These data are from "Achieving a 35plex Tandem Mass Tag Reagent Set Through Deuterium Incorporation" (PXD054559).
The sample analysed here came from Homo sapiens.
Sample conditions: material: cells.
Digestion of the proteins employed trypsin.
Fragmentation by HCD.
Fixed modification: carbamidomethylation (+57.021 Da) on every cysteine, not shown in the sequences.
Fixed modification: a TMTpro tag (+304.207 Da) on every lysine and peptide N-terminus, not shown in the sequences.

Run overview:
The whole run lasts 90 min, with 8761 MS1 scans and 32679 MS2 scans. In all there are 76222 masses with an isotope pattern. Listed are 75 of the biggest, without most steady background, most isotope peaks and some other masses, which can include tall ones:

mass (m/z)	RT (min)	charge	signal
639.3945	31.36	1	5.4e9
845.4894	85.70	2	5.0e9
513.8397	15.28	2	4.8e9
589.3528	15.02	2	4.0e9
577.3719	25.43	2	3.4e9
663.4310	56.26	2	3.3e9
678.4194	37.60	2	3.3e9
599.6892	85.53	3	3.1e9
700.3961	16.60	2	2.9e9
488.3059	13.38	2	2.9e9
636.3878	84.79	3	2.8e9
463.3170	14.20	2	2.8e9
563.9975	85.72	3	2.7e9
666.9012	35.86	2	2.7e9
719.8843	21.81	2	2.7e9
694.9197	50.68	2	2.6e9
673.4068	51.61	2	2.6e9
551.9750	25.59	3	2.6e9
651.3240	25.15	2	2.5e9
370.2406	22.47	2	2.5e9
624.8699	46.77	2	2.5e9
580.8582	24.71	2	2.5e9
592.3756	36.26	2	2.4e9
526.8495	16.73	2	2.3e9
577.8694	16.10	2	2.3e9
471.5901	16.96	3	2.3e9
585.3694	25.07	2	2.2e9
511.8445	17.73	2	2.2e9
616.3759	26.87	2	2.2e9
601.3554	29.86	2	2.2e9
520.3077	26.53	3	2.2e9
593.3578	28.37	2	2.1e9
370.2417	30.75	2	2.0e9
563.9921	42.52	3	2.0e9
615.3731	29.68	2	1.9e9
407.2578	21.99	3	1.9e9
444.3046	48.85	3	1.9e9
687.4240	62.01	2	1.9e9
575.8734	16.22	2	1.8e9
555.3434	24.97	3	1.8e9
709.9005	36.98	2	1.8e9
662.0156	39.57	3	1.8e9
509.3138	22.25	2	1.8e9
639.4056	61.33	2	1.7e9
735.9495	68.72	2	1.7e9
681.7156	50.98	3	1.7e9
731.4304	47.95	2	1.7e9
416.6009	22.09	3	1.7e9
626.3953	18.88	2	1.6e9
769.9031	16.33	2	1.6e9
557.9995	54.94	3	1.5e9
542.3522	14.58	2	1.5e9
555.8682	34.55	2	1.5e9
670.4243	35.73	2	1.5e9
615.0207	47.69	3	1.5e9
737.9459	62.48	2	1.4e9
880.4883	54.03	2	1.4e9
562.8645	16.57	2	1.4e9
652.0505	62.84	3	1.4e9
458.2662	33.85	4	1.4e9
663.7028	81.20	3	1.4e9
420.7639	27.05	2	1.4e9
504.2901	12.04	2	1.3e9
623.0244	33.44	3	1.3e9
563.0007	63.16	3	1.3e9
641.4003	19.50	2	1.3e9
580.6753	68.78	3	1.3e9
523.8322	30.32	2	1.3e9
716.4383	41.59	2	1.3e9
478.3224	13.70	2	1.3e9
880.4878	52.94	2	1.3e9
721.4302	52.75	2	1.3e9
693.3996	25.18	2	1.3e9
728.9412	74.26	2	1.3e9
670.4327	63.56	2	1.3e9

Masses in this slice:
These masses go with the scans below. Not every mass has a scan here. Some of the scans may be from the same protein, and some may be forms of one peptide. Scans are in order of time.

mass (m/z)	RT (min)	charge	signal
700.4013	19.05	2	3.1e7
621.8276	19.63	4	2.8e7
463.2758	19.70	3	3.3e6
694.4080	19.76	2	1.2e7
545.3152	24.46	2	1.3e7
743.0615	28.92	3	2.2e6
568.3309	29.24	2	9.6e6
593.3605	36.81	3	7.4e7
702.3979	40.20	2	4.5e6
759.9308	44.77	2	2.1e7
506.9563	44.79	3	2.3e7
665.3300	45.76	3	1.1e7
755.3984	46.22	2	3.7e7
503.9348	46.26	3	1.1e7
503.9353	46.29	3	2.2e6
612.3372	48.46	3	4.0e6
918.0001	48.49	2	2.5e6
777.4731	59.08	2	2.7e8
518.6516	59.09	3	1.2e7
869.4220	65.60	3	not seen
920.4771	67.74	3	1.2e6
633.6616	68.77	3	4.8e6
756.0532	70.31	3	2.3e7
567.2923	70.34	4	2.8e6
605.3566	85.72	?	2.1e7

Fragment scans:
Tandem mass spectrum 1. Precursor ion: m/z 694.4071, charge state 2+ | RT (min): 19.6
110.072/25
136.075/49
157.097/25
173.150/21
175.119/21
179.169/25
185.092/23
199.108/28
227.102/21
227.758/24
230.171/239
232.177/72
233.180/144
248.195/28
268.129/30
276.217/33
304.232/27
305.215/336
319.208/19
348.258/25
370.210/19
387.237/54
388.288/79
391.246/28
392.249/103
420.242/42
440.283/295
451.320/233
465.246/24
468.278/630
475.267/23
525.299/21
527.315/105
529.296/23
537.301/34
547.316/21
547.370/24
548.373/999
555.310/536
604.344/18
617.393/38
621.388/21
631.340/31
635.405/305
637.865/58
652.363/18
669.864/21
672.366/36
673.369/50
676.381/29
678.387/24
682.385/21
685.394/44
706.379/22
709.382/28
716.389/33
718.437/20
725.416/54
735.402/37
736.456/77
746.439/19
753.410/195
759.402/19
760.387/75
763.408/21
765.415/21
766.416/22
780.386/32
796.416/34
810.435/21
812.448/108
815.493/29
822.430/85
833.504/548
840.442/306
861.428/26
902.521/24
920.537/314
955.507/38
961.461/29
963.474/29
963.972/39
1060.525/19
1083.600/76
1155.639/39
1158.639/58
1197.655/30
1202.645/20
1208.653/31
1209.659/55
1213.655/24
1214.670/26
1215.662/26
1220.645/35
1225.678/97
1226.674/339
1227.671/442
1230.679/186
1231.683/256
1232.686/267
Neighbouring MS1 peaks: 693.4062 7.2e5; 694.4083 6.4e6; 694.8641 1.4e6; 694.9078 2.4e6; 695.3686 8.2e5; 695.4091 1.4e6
Assigned peaks:
  451.32 y1 +K
  548.37 y2 +P
  635.41 y3 +S
  736.46 y4 +T
  833.50 y5 +P
  920.54 y6 +S
  468.28 b1 +Y
  555.31 b2 +S
  652.36 b3 +P
  753.41 b4 +T
  840.44 b5 +S
  617.39 y3-H2O
  718.44 y4-H2O
  815.49 y5-H2O
  902.52 y6-H2O
  537.30 b2-H2O
  735.40 b4-H2O
  822.43 b5-H2O
  440.28 a1
  527.32 a2
  725.42 a4
  812.45 a5
  157.10 internal SP-CO
  185.09 internal SP
  199.11 internal PT
  136.08 imm Y
  305.22 whole tag
Peptide candidates:
1. YSPTSPK [99%]

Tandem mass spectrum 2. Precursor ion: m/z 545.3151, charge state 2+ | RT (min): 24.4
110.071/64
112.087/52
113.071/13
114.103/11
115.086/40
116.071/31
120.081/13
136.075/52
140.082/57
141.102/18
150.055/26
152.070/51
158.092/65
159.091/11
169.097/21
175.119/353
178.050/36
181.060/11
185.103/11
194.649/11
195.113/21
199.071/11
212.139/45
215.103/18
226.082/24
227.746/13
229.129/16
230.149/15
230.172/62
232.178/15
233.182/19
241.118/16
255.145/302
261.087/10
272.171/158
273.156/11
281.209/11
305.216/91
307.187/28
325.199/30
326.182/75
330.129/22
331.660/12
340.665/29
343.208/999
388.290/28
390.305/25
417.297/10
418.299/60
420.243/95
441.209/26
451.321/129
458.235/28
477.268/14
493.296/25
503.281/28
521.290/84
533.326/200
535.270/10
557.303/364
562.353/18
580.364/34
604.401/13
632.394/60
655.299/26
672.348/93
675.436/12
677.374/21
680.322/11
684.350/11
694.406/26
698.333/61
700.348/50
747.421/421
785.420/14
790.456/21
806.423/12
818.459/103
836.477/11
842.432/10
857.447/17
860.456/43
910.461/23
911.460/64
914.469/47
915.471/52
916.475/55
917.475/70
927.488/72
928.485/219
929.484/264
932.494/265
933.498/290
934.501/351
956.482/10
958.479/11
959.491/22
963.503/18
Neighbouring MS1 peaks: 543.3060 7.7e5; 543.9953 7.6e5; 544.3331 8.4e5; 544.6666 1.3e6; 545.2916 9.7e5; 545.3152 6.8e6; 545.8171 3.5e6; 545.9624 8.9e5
Assigned peaks:
  175.12 y1 +R
  272.17 y2 +P
  343.21 y3 +A
  458.24 y4 +D
  557.30 y5 +V
  418.30 b1 +L
  533.33 b2 +D
  632.39 b3 +V
  747.42 b4 +D
  818.46 b5 +A
  158.09 y1-NH3
  255.15 y2-NH3
  325.20 y3-H2O
  326.18 y3-NH3
  441.21 y4-NH3
  655.30 y6-NH3
  390.31 a1
  604.40 a3
  141.10 internal AP-CO
  169.10 internal AP
  215.10 internal DV
  330.13 internal DVD
  112.09 imm R-NH3
  305.22 whole tag
Peptide candidates:
1. LDVDAPR [99%]

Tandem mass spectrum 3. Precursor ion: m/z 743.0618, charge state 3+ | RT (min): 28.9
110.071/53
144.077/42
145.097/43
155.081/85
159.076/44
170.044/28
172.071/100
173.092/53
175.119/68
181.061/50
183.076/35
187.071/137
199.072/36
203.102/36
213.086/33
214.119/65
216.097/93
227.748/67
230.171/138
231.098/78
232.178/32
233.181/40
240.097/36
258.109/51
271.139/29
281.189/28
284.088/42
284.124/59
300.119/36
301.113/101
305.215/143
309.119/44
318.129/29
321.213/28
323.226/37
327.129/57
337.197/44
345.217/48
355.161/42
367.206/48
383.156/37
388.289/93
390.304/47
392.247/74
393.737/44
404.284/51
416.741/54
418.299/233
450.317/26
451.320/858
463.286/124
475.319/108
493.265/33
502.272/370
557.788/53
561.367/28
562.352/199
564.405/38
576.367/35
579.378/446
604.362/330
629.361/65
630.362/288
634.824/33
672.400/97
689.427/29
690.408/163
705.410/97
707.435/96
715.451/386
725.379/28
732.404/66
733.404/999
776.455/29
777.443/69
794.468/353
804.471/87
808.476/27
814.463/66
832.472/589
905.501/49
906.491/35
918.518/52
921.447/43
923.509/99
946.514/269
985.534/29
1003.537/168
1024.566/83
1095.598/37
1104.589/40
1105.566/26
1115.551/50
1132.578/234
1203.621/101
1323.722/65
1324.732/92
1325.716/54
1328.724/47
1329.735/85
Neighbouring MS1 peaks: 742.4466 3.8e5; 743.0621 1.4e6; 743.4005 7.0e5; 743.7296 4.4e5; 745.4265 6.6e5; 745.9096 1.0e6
Assigned peaks:
  451.32 y1 +K
  579.38 y2 +Q
  707.44 y3 +Q
  794.47 y4 +S
  923.51 y5 +E
  1024.57 y6 +T
  1095.60 y7 +A
  418.30 b1 +L
  475.32 b2 +G
  604.36 b3 +E
  733.40 b4 +E
  832.47 b5 +V
  946.51 b6 +N
  1003.54 b7 +G
  1132.58 b8 +E
  1203.62 b9 +A
  561.37 y2-H2O
  562.35 y2-NH3
  689.43 y3-H2O
  690.41 y3-NH3
  776.46 y4-H2O
  777.44 y4-NH3
  905.50 y5-H2O
  906.49 y5-NH3
  814.46 b5-H2O
  985.53 b7-H2O
  1115.55 b8-NH3
  390.30 a1
  576.37 a3
  705.41 a4
  918.52 a6
  1104.59 a8
  144.08 internal NG-CO
  145.10 internal AT-CO
  155.08 internal AT-H2O
  159.08 internal GE-CO
  172.07 internal NG
  173.09 internal AT
  187.07 internal GE
  203.10 internal TE-CO
  213.09 internal TE-H2O
  214.12 internal VN
  216.10 internal SQ
  231.10 internal TE
  240.10 internal GEA-H2O
  258.11 internal GEA
  271.14 internal VNG
  300.12 internal TES-H2O
  301.11 internal NGE
  318.13 internal TES
  305.22 whole tag
Peptide candidates:
1. LGEEVNGEATESQQK [99%]

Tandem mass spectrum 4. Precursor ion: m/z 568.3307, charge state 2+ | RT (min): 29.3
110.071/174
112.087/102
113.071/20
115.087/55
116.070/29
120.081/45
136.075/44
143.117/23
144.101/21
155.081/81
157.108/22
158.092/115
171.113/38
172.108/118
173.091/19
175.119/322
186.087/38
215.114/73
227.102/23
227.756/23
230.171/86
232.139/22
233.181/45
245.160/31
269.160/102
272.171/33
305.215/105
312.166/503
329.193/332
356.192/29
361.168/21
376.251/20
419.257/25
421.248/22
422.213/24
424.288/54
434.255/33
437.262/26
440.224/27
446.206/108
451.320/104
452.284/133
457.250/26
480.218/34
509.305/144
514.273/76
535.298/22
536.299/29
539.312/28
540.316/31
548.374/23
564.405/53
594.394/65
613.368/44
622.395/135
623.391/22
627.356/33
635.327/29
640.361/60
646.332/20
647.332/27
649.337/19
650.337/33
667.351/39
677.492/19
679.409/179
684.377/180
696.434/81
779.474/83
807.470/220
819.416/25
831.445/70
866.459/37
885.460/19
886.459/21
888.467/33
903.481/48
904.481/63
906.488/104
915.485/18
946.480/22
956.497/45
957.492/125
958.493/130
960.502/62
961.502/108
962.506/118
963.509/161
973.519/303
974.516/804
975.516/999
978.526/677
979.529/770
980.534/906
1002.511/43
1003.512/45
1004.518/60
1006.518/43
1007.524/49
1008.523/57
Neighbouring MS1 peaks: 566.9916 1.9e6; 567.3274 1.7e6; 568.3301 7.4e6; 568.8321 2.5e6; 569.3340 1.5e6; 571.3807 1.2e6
Assigned peaks:
  175.12 y1 +R
  232.14 y2 +G
  329.19 y3 +P
  457.25 y4 +Q
  514.27 y5 +G
  627.36 y6 +L
  684.38 y7 +G
  452.28 b1 +F
  509.31 b2 +G
  622.40 b3 +L
  679.41 b4 +G
  807.47 b5 +Q
  157.11 y1-H2O
  158.09 y1-NH3
  215.11 y2-NH3
  312.17 y3-NH3
  440.22 y4-NH3
  667.35 y7-NH3
  424.29 a1
  594.39 a3
  779.47 a5
  356.19 internal GLGQ
  112.09 imm R-NH3
  120.08 imm F
  305.22 whole tag
Peptide candidates:
1. FGLGQPGR [99%]

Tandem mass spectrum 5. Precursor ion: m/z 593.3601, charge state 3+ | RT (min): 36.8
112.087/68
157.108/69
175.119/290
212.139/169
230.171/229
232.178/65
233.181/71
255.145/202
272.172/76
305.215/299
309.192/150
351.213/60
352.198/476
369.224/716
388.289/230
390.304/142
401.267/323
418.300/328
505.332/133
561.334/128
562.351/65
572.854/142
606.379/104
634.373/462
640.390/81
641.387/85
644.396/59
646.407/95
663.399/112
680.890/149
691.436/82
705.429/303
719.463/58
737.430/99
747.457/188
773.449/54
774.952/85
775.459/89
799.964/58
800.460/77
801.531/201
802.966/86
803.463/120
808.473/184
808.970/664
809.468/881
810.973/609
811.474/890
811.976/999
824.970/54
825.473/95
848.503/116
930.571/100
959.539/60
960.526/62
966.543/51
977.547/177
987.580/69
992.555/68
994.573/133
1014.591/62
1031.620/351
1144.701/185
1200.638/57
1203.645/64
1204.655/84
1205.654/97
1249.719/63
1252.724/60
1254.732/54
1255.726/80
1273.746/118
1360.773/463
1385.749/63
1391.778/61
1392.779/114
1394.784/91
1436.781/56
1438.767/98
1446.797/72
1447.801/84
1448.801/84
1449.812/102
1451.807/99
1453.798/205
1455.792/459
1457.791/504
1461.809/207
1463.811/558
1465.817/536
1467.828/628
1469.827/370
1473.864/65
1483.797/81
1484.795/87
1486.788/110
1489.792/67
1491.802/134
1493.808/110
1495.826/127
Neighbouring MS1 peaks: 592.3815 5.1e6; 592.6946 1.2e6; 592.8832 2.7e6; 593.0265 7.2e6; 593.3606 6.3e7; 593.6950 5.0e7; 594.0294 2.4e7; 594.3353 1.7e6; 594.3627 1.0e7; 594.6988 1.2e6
Assigned peaks:
  175.12 y1 +R
  272.17 y2 +P
  369.22 y3 +P
  801.53 y4 +K
  401.27 y4^2
  930.57 y5 +E
  1031.62 y6 +T
  1144.70 y7 +I
  572.85 y7^2
  1273.75 y8 +E
  1360.77 y9 +S
  680.89 y9^2
  418.30 b1 +L
  505.33 b2 +S
  634.37 b3 +E
  747.46 b4 +I
  848.50 b5 +T
  977.55 b6 +E
  705.43 b7^2 +K
  157.11 y1-H2O
  255.15 y2-NH3
  351.21 y3-H2O
  352.20 y3-NH3
  1014.59 y6-NH3
  1255.73 y8-H2O
  959.54 b6-H2O
  390.30 a1
  606.38 a3
  719.46 a4
  663.40 internal TEK
  112.09 imm R-NH3
  305.22 whole tag
Peptide candidates:
1. LSEITEKPPR [99%]

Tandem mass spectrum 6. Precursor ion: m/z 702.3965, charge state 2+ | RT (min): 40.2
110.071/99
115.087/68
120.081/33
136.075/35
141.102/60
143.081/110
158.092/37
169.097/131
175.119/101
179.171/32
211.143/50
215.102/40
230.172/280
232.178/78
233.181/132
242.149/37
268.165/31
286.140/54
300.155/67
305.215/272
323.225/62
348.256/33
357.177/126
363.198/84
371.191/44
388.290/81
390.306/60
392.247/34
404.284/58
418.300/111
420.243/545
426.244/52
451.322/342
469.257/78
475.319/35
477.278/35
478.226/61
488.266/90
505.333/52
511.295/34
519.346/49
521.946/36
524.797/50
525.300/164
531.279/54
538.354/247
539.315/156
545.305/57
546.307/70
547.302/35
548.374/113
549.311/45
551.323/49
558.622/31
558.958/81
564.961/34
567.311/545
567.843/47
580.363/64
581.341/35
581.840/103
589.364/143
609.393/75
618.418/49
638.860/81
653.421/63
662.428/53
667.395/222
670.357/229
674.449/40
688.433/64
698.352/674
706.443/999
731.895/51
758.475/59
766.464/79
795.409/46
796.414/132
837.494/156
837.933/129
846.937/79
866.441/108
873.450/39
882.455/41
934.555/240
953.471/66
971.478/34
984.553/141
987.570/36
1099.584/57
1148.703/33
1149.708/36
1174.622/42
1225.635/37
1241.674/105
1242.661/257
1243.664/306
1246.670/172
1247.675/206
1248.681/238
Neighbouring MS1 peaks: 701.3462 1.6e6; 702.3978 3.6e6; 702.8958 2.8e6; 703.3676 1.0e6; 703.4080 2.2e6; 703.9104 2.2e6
Assigned peaks:
  451.32 y1 +K
  538.35 y2 +S
  609.39 y3 +A
  706.44 y4 +P
  984.55 y6 +FM
  420.24 b1 +D
  567.31 b2 +F
  698.35 b3 +M
  795.41 b4 +P
  866.44 b5 +A
  953.47 b6 +S
  688.43 y4-H2O
  392.25 a1
  539.32 a2
  670.36 a3
  120.08 imm F
  305.22 whole tag
Peptide candidates:
1. DFMPASK [99%]

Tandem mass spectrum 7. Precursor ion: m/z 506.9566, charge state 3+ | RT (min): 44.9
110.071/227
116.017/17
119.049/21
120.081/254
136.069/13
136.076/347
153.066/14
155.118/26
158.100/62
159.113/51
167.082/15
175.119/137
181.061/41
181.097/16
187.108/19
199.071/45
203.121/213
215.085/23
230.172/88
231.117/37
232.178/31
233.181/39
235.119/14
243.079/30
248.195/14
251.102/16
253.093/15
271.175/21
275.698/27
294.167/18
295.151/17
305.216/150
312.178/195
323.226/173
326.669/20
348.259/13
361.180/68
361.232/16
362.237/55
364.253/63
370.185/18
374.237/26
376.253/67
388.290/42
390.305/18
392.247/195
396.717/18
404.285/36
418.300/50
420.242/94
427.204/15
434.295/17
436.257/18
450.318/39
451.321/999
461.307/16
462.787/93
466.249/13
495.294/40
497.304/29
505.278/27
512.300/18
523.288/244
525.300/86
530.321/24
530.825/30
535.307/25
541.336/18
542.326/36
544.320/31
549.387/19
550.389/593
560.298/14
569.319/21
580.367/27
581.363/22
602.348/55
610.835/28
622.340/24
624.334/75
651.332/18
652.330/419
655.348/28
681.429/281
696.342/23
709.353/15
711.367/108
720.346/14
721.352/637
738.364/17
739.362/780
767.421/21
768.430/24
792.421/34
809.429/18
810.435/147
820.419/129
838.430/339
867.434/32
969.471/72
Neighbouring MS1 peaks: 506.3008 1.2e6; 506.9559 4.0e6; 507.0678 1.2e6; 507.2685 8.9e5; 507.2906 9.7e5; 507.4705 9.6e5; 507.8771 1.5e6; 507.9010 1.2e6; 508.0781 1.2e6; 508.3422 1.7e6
Assigned peaks:
  451.32 y1 +K
  550.39 y2 +V
  275.70 y2^2
  681.43 y3 +M
  392.25 b1 +S
  523.29 b2 +M
  652.33 b3 +E
  739.36 b4 +S
  838.43 b5 +V
  969.47 b6 +M
  434.30 y1-NH3
  505.28 b2-H2O
  721.35 b4-H2O
  820.42 b5-H2O
  364.25 a1
  495.29 a2
  624.33 a3
  711.37 a4
  810.44 a5
  159.11 internal SV-CO
  187.11 internal SV
  203.12 internal VM-CO
  231.12 internal VM
  305.22 whole tag
Peptide candidates:
1. SMESVMVK [99%]

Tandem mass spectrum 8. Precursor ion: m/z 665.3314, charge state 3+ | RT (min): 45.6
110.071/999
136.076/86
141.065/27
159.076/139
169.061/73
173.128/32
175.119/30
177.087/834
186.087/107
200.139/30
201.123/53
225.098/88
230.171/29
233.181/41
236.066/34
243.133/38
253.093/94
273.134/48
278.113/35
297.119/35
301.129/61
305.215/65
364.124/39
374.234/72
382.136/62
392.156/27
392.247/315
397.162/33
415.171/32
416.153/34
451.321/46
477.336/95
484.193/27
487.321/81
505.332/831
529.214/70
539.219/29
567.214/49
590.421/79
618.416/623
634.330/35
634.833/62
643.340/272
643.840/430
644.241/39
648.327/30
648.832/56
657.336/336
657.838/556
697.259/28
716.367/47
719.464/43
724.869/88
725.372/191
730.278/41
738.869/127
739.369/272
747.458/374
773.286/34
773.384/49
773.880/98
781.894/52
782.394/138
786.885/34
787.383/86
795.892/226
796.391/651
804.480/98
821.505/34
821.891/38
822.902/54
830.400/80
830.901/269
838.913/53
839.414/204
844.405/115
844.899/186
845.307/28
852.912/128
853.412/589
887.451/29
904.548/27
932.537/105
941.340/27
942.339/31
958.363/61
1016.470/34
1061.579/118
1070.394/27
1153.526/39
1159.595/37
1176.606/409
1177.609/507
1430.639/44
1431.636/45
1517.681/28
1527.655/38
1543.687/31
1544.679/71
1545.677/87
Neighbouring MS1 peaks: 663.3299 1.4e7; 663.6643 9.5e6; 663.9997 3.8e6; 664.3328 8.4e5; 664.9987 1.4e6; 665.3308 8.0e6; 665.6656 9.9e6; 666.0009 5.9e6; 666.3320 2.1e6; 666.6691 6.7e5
Assigned peaks:
  177.09 y2 +SA
  392.25 b1 +S
  505.33 b2 +L
  618.42 b3 +L
  747.46 b4 +E
  804.48 b5 +G
  932.54 b6 +Q
  1061.58 b7 +E
  1176.61 b8 +D
  657.34 b9^2 +H
  738.87 b10^2 +Y
  795.89 b11^2 +N
  852.91 b12^2 +N
  159.08 y2-H2O
  487.32 b2-H2O
  648.33 b9-H2O^2
  786.89 b11-H2O^2
  787.38 b11-NH3^2
  844.41 b12-NH3^2
  477.34 a2
  590.42 a3
  719.46 a4
  904.55 a6
  173.13 internal LS-CO
  186.09 internal GQ
  201.12 internal LS
  225.10 internal DH-CO
  243.13 internal LE
  253.09 internal DH
  273.13 internal HY-CO
  278.11 internal YN
  301.13 internal HY
  364.12 internal EDH-H2O
  382.14 internal EDH
  392.16 internal YNN
  415.17 internal HYN
  529.21 internal HYNN
  110.07 imm H
  136.08 imm Y
  305.22 whole tag
  844.90 b12-NH3^2 13C
  1177.61 b8 13C
Peptide candidates:
1. SLLEGQEDHYNNLSA [99%]

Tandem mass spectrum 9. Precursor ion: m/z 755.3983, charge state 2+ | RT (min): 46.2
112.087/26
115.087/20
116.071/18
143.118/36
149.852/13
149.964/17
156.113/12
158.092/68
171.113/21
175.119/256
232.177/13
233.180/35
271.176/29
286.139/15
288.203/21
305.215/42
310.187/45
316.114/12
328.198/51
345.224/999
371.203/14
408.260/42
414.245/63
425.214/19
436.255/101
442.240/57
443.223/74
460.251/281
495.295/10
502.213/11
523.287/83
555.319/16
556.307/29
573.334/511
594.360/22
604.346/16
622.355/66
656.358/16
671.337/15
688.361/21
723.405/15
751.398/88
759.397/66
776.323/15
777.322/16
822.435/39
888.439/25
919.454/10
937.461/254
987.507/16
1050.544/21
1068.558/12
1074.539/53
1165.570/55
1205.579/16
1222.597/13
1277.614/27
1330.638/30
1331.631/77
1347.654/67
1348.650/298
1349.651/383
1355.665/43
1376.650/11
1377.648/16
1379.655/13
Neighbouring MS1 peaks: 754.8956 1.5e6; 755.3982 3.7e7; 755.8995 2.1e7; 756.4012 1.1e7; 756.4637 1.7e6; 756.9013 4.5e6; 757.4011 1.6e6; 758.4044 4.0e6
Assigned peaks:
  175.12 y1 +R
  288.20 y2 +L
  345.22 y3 +G
  460.25 y4 +N[Deamidated]
  573.33 y5 +I
  688.36 y6 +D
  759.40 y7 +A
  888.44 y8 +E
  987.51 y9 +V
  1074.54 y10 +S
  436.26 b1 +M
  523.29 b2 +S
  622.36 b3 +V
  751.40 b4 +E
  822.44 b5 +A
  937.46 b6 +D
  1050.54 b7 +I
  1165.57 b8 +N[Deamidated]
  1222.60 b9 +G
  158.09 y1-NH3
  271.18 y2-NH3
  328.20 y3-NH3
  442.24 y4-H2O
  443.22 y4-NH3
  556.31 y5-NH3
  671.34 y6-NH3
  604.35 b3-H2O
  919.45 b6-H2O
  408.26 a1
  495.30 a2
  594.36 a3
  723.41 a4
  143.12 internal GL-CO
  171.11 internal GL
  286.14 internal IN[Deamidated]G
  316.11 internal EAD
  112.09 imm R-NH3
  305.22 whole tag
Peptide candidates:
1. MSVEADIN[Deamidated]GLR [99%]

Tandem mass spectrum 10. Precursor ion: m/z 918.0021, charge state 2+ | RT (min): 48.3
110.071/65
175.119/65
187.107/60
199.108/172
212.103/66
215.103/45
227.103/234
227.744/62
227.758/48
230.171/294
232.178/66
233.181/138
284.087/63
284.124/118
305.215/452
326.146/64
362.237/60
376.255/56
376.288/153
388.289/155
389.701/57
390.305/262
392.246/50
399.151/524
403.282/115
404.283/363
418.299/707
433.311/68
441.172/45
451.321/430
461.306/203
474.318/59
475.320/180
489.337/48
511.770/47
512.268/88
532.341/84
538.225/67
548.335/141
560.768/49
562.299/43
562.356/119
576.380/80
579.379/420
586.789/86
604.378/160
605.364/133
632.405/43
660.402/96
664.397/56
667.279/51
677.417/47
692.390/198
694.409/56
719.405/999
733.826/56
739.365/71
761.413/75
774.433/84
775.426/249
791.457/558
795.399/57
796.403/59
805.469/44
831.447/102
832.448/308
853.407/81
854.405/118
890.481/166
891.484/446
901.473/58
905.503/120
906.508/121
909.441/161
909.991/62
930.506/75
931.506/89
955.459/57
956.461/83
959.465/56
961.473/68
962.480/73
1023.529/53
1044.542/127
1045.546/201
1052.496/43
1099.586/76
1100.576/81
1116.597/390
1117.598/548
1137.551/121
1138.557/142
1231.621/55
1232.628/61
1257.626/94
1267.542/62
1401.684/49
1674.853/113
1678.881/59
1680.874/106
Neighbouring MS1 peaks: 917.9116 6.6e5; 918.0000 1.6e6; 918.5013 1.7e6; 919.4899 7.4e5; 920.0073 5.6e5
Assigned peaks:
  451.32 y1 +K
  579.38 y2 +Q
  694.41 y3 +D
  791.46 y4 +P
  905.50 y5 +N
  1116.60 y7 +PN
  1231.62 y8 +D
  418.30 b1 +L
  604.38 b2 +W
  719.41 b3 +D
  930.51 b5 +PN
  1044.54 b6 +N
  433.31 y1-H2O
  562.36 y2-NH3
  774.43 y4-NH3
  390.31 a1
  576.38 a2
  326.15 internal PNN
  441.17 internal DPNN
  538.23 internal PNNPD
  305.22 whole tag
  906.51 y5 13C
  931.51 b5 13C
  1232.63 y8 13C
Peptide candidates:
1. LWDPNNPDQK [99%]

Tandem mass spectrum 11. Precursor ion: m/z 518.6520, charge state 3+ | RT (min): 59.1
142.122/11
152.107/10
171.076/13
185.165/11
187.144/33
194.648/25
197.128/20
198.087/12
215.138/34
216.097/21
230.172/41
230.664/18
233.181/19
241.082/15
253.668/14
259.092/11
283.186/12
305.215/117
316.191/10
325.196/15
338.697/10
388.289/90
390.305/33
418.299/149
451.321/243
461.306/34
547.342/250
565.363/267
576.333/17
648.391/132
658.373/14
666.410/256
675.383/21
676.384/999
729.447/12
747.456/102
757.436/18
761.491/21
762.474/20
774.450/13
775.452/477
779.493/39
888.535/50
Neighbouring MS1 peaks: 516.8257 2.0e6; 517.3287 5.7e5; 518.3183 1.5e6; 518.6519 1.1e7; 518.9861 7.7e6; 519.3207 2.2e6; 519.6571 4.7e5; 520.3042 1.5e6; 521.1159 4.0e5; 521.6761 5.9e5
Assigned peaks:
  451.32 y1 +K
  565.36 y2 +N
  283.19 y2^2
  666.41 y3 +T
  779.49 y4 +L
  418.30 b1 +L
  547.34 b2 +E
  676.38 b3 +E
  775.45 b4 +V
  888.54 b5 +L
  325.20 y3-NH3^2
  761.49 y4-H2O
  762.47 y4-NH3
  658.37 b3-H2O
  757.44 b4-H2O
  390.31 a1
  648.39 a3
  747.46 a4
  187.14 internal LT-CO
  197.13 internal LT-H2O
  198.09 internal TN-H2O
  215.14 internal LT
  216.10 internal TN
  241.08 internal EE-H2O
  259.09 internal EE
  305.22 whole tag
Peptide candidates:
1. LEEVLTNK [99%]

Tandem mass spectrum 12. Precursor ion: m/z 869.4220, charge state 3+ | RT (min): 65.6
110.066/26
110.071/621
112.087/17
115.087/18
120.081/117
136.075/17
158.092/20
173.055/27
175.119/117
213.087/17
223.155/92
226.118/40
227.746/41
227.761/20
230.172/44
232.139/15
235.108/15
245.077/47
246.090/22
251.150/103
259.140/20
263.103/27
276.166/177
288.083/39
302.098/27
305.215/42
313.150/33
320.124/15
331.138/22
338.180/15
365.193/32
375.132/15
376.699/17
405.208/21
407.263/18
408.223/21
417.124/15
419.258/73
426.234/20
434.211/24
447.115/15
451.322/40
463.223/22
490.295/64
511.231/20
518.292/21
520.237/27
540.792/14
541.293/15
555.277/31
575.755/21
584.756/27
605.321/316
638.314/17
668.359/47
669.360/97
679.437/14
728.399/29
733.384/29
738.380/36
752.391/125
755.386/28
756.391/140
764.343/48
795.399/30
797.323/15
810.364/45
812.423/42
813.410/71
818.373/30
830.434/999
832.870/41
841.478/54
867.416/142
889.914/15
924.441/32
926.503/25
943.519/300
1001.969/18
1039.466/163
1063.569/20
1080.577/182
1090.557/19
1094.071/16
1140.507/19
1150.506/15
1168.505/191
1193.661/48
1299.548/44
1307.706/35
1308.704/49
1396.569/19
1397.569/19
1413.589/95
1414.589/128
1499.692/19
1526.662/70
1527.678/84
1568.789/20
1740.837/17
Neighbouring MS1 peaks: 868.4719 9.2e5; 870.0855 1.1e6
Assigned peaks:
  175.12 y1 +R
  276.17 y2 +T
  405.21 y3 +E
  518.29 y4 +L
  733.38 y6 +QS
  830.43 y7 +P
  943.52 y8 +L
  1080.58 y9 +H
  540.79 y9^2
  1193.66 y10 +L
  1307.71 y11 +N
  419.26 b1 +N
  490.30 b2 +A
  605.32 b3 +D
  752.39 b4 +F
  867.42 b5 +D
  924.44 b6 +G
  1039.47 b7 +D
  1168.51 b8 +E
  1299.55 b9 +M
  1413.59 b10 +N
  1526.66 b11 +L
  158.09 y1-NH3
  259.14 y2-NH3
  812.42 y7-H2O
  813.41 y7-NH3
  1150.51 b8-H2O
  1396.57 b10-NH3
  1140.51 a8
  173.06 internal DG
  223.16 internal LH-CO
  226.12 internal PQ
  235.11 internal DF-CO
  245.08 internal DE
  246.09 internal MN
  251.15 internal LH
  263.10 internal DF
  288.08 internal DGD
  302.10 internal GDE
  313.15 internal PQS
  320.12 internal FDG
  365.19 internal NLH
  375.13 internal EMN
  417.12 internal DGDE
  426.23 internal LPQS
  555.28 internal PQSLE
  110.07 imm H
  112.09 imm R-NH3
  120.08 imm F
  305.22 whole tag
  541.29 y9^2 13C
  1308.70 y11 13C
  1397.57 b10-NH3 13C
  1414.59 b10 13C
  1527.68 b11 13C
Peptide candidates:
1. NADFDGDEMNLHLPQSLETR [99%]

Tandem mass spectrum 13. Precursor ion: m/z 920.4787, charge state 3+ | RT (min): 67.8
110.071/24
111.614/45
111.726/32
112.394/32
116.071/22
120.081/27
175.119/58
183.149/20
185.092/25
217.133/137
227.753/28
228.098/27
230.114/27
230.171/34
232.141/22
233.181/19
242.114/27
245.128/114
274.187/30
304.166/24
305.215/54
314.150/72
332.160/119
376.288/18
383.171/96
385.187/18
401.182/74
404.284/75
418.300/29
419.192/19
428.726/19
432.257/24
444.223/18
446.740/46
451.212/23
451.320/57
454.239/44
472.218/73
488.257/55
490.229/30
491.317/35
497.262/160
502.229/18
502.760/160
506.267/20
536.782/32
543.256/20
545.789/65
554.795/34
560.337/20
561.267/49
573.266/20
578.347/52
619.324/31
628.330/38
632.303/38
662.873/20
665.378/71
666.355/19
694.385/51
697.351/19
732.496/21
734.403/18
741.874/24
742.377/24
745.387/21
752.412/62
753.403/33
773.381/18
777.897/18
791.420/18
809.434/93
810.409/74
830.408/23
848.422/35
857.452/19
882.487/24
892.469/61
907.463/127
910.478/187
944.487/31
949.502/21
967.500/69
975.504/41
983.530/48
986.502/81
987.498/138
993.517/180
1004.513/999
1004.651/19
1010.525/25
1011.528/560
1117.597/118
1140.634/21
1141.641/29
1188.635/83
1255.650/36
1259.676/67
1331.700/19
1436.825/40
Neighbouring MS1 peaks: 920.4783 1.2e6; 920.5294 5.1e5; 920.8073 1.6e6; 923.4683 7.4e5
Assigned peaks:
  175.12 y1 +R
  232.14 y2 +G
  432.26 y4 +SL
  666.36 y6 +YA
  810.41 y8 +GS
  907.46 y9 +P
  454.24 y9^2
  1004.51 y10 +P
  502.76 y10^2
  1117.60 y11 +L
  1188.64 y12 +A
  1259.68 y13 +A
  404.28 b1 +V
  491.32 b2 +S
  578.35 b3 +S
  665.38 b4 +S
  752.41 b5 +S
  809.43 b6 +G
  910.48 b7 +T
  1011.53 b8 +T
  1255.65 b10 +PF
  986.50 y10-H2O
  987.50 y10-NH3
  560.34 b3-H2O
  734.40 b5-H2O
  791.42 b6-H2O
  892.47 b7-H2O
  993.52 b8-H2O
  376.29 a1
  882.49 a7
  983.53 a8
  217.13 internal PF-CO
  230.11 internal SAA
  242.11 internal PGS
  245.13 internal PF
  314.15 internal PFS-H2O
  332.16 internal PFS
  419.19 internal PFSS
  490.23 internal PFSSA
  502.23 internal PPGSY
  561.27 internal PFSSAA
  573.27 internal PPGSYA
  120.08 imm F
  305.22 whole tag
Peptide candidates:
1. VSSSSGTTPFSSAAALPPGSYASLGR [99%]

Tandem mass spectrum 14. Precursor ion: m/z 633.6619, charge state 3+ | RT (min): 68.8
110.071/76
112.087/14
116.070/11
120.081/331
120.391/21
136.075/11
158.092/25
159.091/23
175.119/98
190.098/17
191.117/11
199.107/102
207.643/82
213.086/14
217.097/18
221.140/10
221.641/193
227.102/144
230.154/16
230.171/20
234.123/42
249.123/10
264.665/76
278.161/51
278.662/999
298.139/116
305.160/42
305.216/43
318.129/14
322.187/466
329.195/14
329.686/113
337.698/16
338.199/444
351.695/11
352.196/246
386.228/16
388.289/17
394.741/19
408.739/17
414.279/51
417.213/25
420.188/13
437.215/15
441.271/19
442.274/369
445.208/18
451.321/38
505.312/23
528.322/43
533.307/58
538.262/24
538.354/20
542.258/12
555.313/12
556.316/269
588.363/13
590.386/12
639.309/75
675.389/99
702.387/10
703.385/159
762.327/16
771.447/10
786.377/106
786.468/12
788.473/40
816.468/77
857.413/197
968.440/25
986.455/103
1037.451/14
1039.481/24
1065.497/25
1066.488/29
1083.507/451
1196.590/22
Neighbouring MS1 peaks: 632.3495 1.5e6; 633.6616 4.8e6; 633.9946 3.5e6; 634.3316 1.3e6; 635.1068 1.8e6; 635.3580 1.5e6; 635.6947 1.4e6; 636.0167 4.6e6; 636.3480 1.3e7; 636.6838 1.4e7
Assigned peaks:
  175.12 y1 +R
  322.19 y2 +F
  437.22 y3 +D
  538.26 y4 +T
  639.31 y5 +T
  786.38 y6 +F
  857.41 y7 +A
  986.46 y8 +E
  1083.51 y9 +P
  542.26 y9^2
  1196.59 y10 +L
  442.27 b1 +H
  221.64 b1^2
  556.32 b2 +N
  278.66 b2^2
  703.39 b3 +F
  352.20 b3^2
  816.47 b4 +L
  408.74 b4^2
  158.09 y1-NH3
  305.16 y2-NH3
  420.19 y3-NH3
  968.44 y8-H2O
  1065.50 y9-H2O
  1066.49 y9-NH3
  414.28 a1
  528.32 a2
  675.39 a3
  788.47 a4
  199.11 internal PE-CO
  227.10 internal PE
  249.12 internal FT
  298.14 internal PEA
  318.13 internal TTD
  445.21 internal PEAF
  110.07 imm H
  112.09 imm R-NH3
  120.08 imm F
  305.22 whole tag
Peptide candidates:
1. HNFLPEAFTTDFR [99%]

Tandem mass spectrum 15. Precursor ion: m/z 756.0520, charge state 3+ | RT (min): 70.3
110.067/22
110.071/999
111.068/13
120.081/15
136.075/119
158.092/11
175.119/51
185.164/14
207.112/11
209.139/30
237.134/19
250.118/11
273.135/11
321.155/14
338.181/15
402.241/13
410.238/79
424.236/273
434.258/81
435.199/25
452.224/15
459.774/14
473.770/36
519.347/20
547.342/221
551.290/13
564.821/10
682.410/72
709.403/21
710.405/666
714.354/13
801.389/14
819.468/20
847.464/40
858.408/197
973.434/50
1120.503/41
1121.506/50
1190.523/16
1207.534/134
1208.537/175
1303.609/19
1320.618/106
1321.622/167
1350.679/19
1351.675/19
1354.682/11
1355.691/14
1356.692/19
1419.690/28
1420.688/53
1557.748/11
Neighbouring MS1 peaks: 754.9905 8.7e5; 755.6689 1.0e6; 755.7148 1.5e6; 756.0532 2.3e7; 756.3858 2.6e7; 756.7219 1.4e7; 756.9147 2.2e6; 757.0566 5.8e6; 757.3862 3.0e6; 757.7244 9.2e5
Assigned peaks:
  175.12 y1 +R
  338.18 y2 +Y
  452.22 y3 +N
  551.29 y4 +V
  714.35 y5 +Y
  801.39 y6 +S
  858.41 y7 +G
  973.43 y8 +D
  1120.50 y9 +F
  1207.53 y10 +S
  1320.62 y11 +I
  1419.69 y12 +V
  434.26 b1 +E
  547.34 b2 +L
  710.41 b3 +Y
  847.46 b4 +H
  424.24 b4^2
  473.77 b5^2 +V
  158.09 y1-NH3
  321.16 y2-NH3
  435.20 y3-NH3
  564.82 b7-H2O^2
  519.35 a2
  682.41 a3
  819.47 a4
  209.14 internal HV-CO
  237.13 internal HV
  110.07 imm H
  120.08 imm F
  136.08 imm Y
  1121.51 y9 13C
  1208.54 y10 13C
  1321.62 y11 13C
Peptide candidates:
1. ELYHVISFDGSYVNYR [99%]

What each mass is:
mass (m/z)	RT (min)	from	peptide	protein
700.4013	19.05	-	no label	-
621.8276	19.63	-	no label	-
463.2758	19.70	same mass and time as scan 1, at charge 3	YSPTSPK	POLR2A
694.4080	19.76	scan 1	YSPTSPK	POLR2A
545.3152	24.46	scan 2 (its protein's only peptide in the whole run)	LDVDAPR	SEC14L1 (rests on one peptide)
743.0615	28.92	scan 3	LGEEVNGEATESQQK	EXD2
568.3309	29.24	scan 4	FGLGQPGR	CLASP1
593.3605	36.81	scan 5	LSEITEKPPR	SIRT1
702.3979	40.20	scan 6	DFMPASK	SMG6
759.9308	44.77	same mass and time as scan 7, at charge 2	SMESVMVK	POLR2A
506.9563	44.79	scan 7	SMESVMVK	POLR2A
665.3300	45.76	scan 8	SLLEGQEDHYNNLSA	KRT19 (or a close relative)
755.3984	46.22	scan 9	MSVEADIN[Deamidated]GLR	KRT19 (or a close relative)
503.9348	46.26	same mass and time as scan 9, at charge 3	MSVEADIN[Deamidated]GLR	KRT19 (or a close relative)
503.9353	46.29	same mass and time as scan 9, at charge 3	MSVEADIN[Deamidated]GLR	KRT19 (or a close relative)
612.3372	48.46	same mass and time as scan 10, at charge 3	LWDPNNPDQK	SMG6
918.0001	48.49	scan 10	LWDPNNPDQK	SMG6
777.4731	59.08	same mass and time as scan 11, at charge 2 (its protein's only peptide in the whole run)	LEEVLTNK	GSTO1 (rests on one peptide)
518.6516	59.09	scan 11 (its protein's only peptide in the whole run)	LEEVLTNK	GSTO1 (rests on one peptide)
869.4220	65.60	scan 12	NADFDGDEMNLHLPQSLETR	POLR2A
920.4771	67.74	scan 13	VSSSSGTTPFSSAAALPPGSYASLGR	CLASP1
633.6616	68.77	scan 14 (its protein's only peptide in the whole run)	HNFLPEAFTTDFR	EDEM3 (rests on one peptide)
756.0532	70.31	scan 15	ELYHVISFDGSYVNYR	POLR2A
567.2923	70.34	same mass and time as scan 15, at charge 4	ELYHVISFDGSYVNYR	POLR2A
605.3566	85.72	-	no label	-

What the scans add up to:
- Scans 1, 7, 12 and 15: 4 peptides of DNA-directed RNA polymerase II subunit RPB1 (POLR2A, P24928). These scans cover residues 493-512, 867-874, 1381-1396 and 1860-1866 of its 1970 residues.
- Scans 4 and 13: 2 peptides of CLIP-associating protein 1 (CLASP1, Q7Z460). These scans cover residues 614-639 and 776-783 of its 1538 residues.
- Scans 6 and 10: 2 peptides of Telomerase-binding protein EST1A (SMG6, Q86US8). These scans cover residues 455-464 and 1370-1376 of its 1419 residues.
- Scans 8 and 9: 2 peptides of Keratin, type I cytoskeletal 19 (KRT19, P08727). These scans cover residues 177-187 and 382-396 of its 400 residues. 1 of the peptides could also come from a close relative.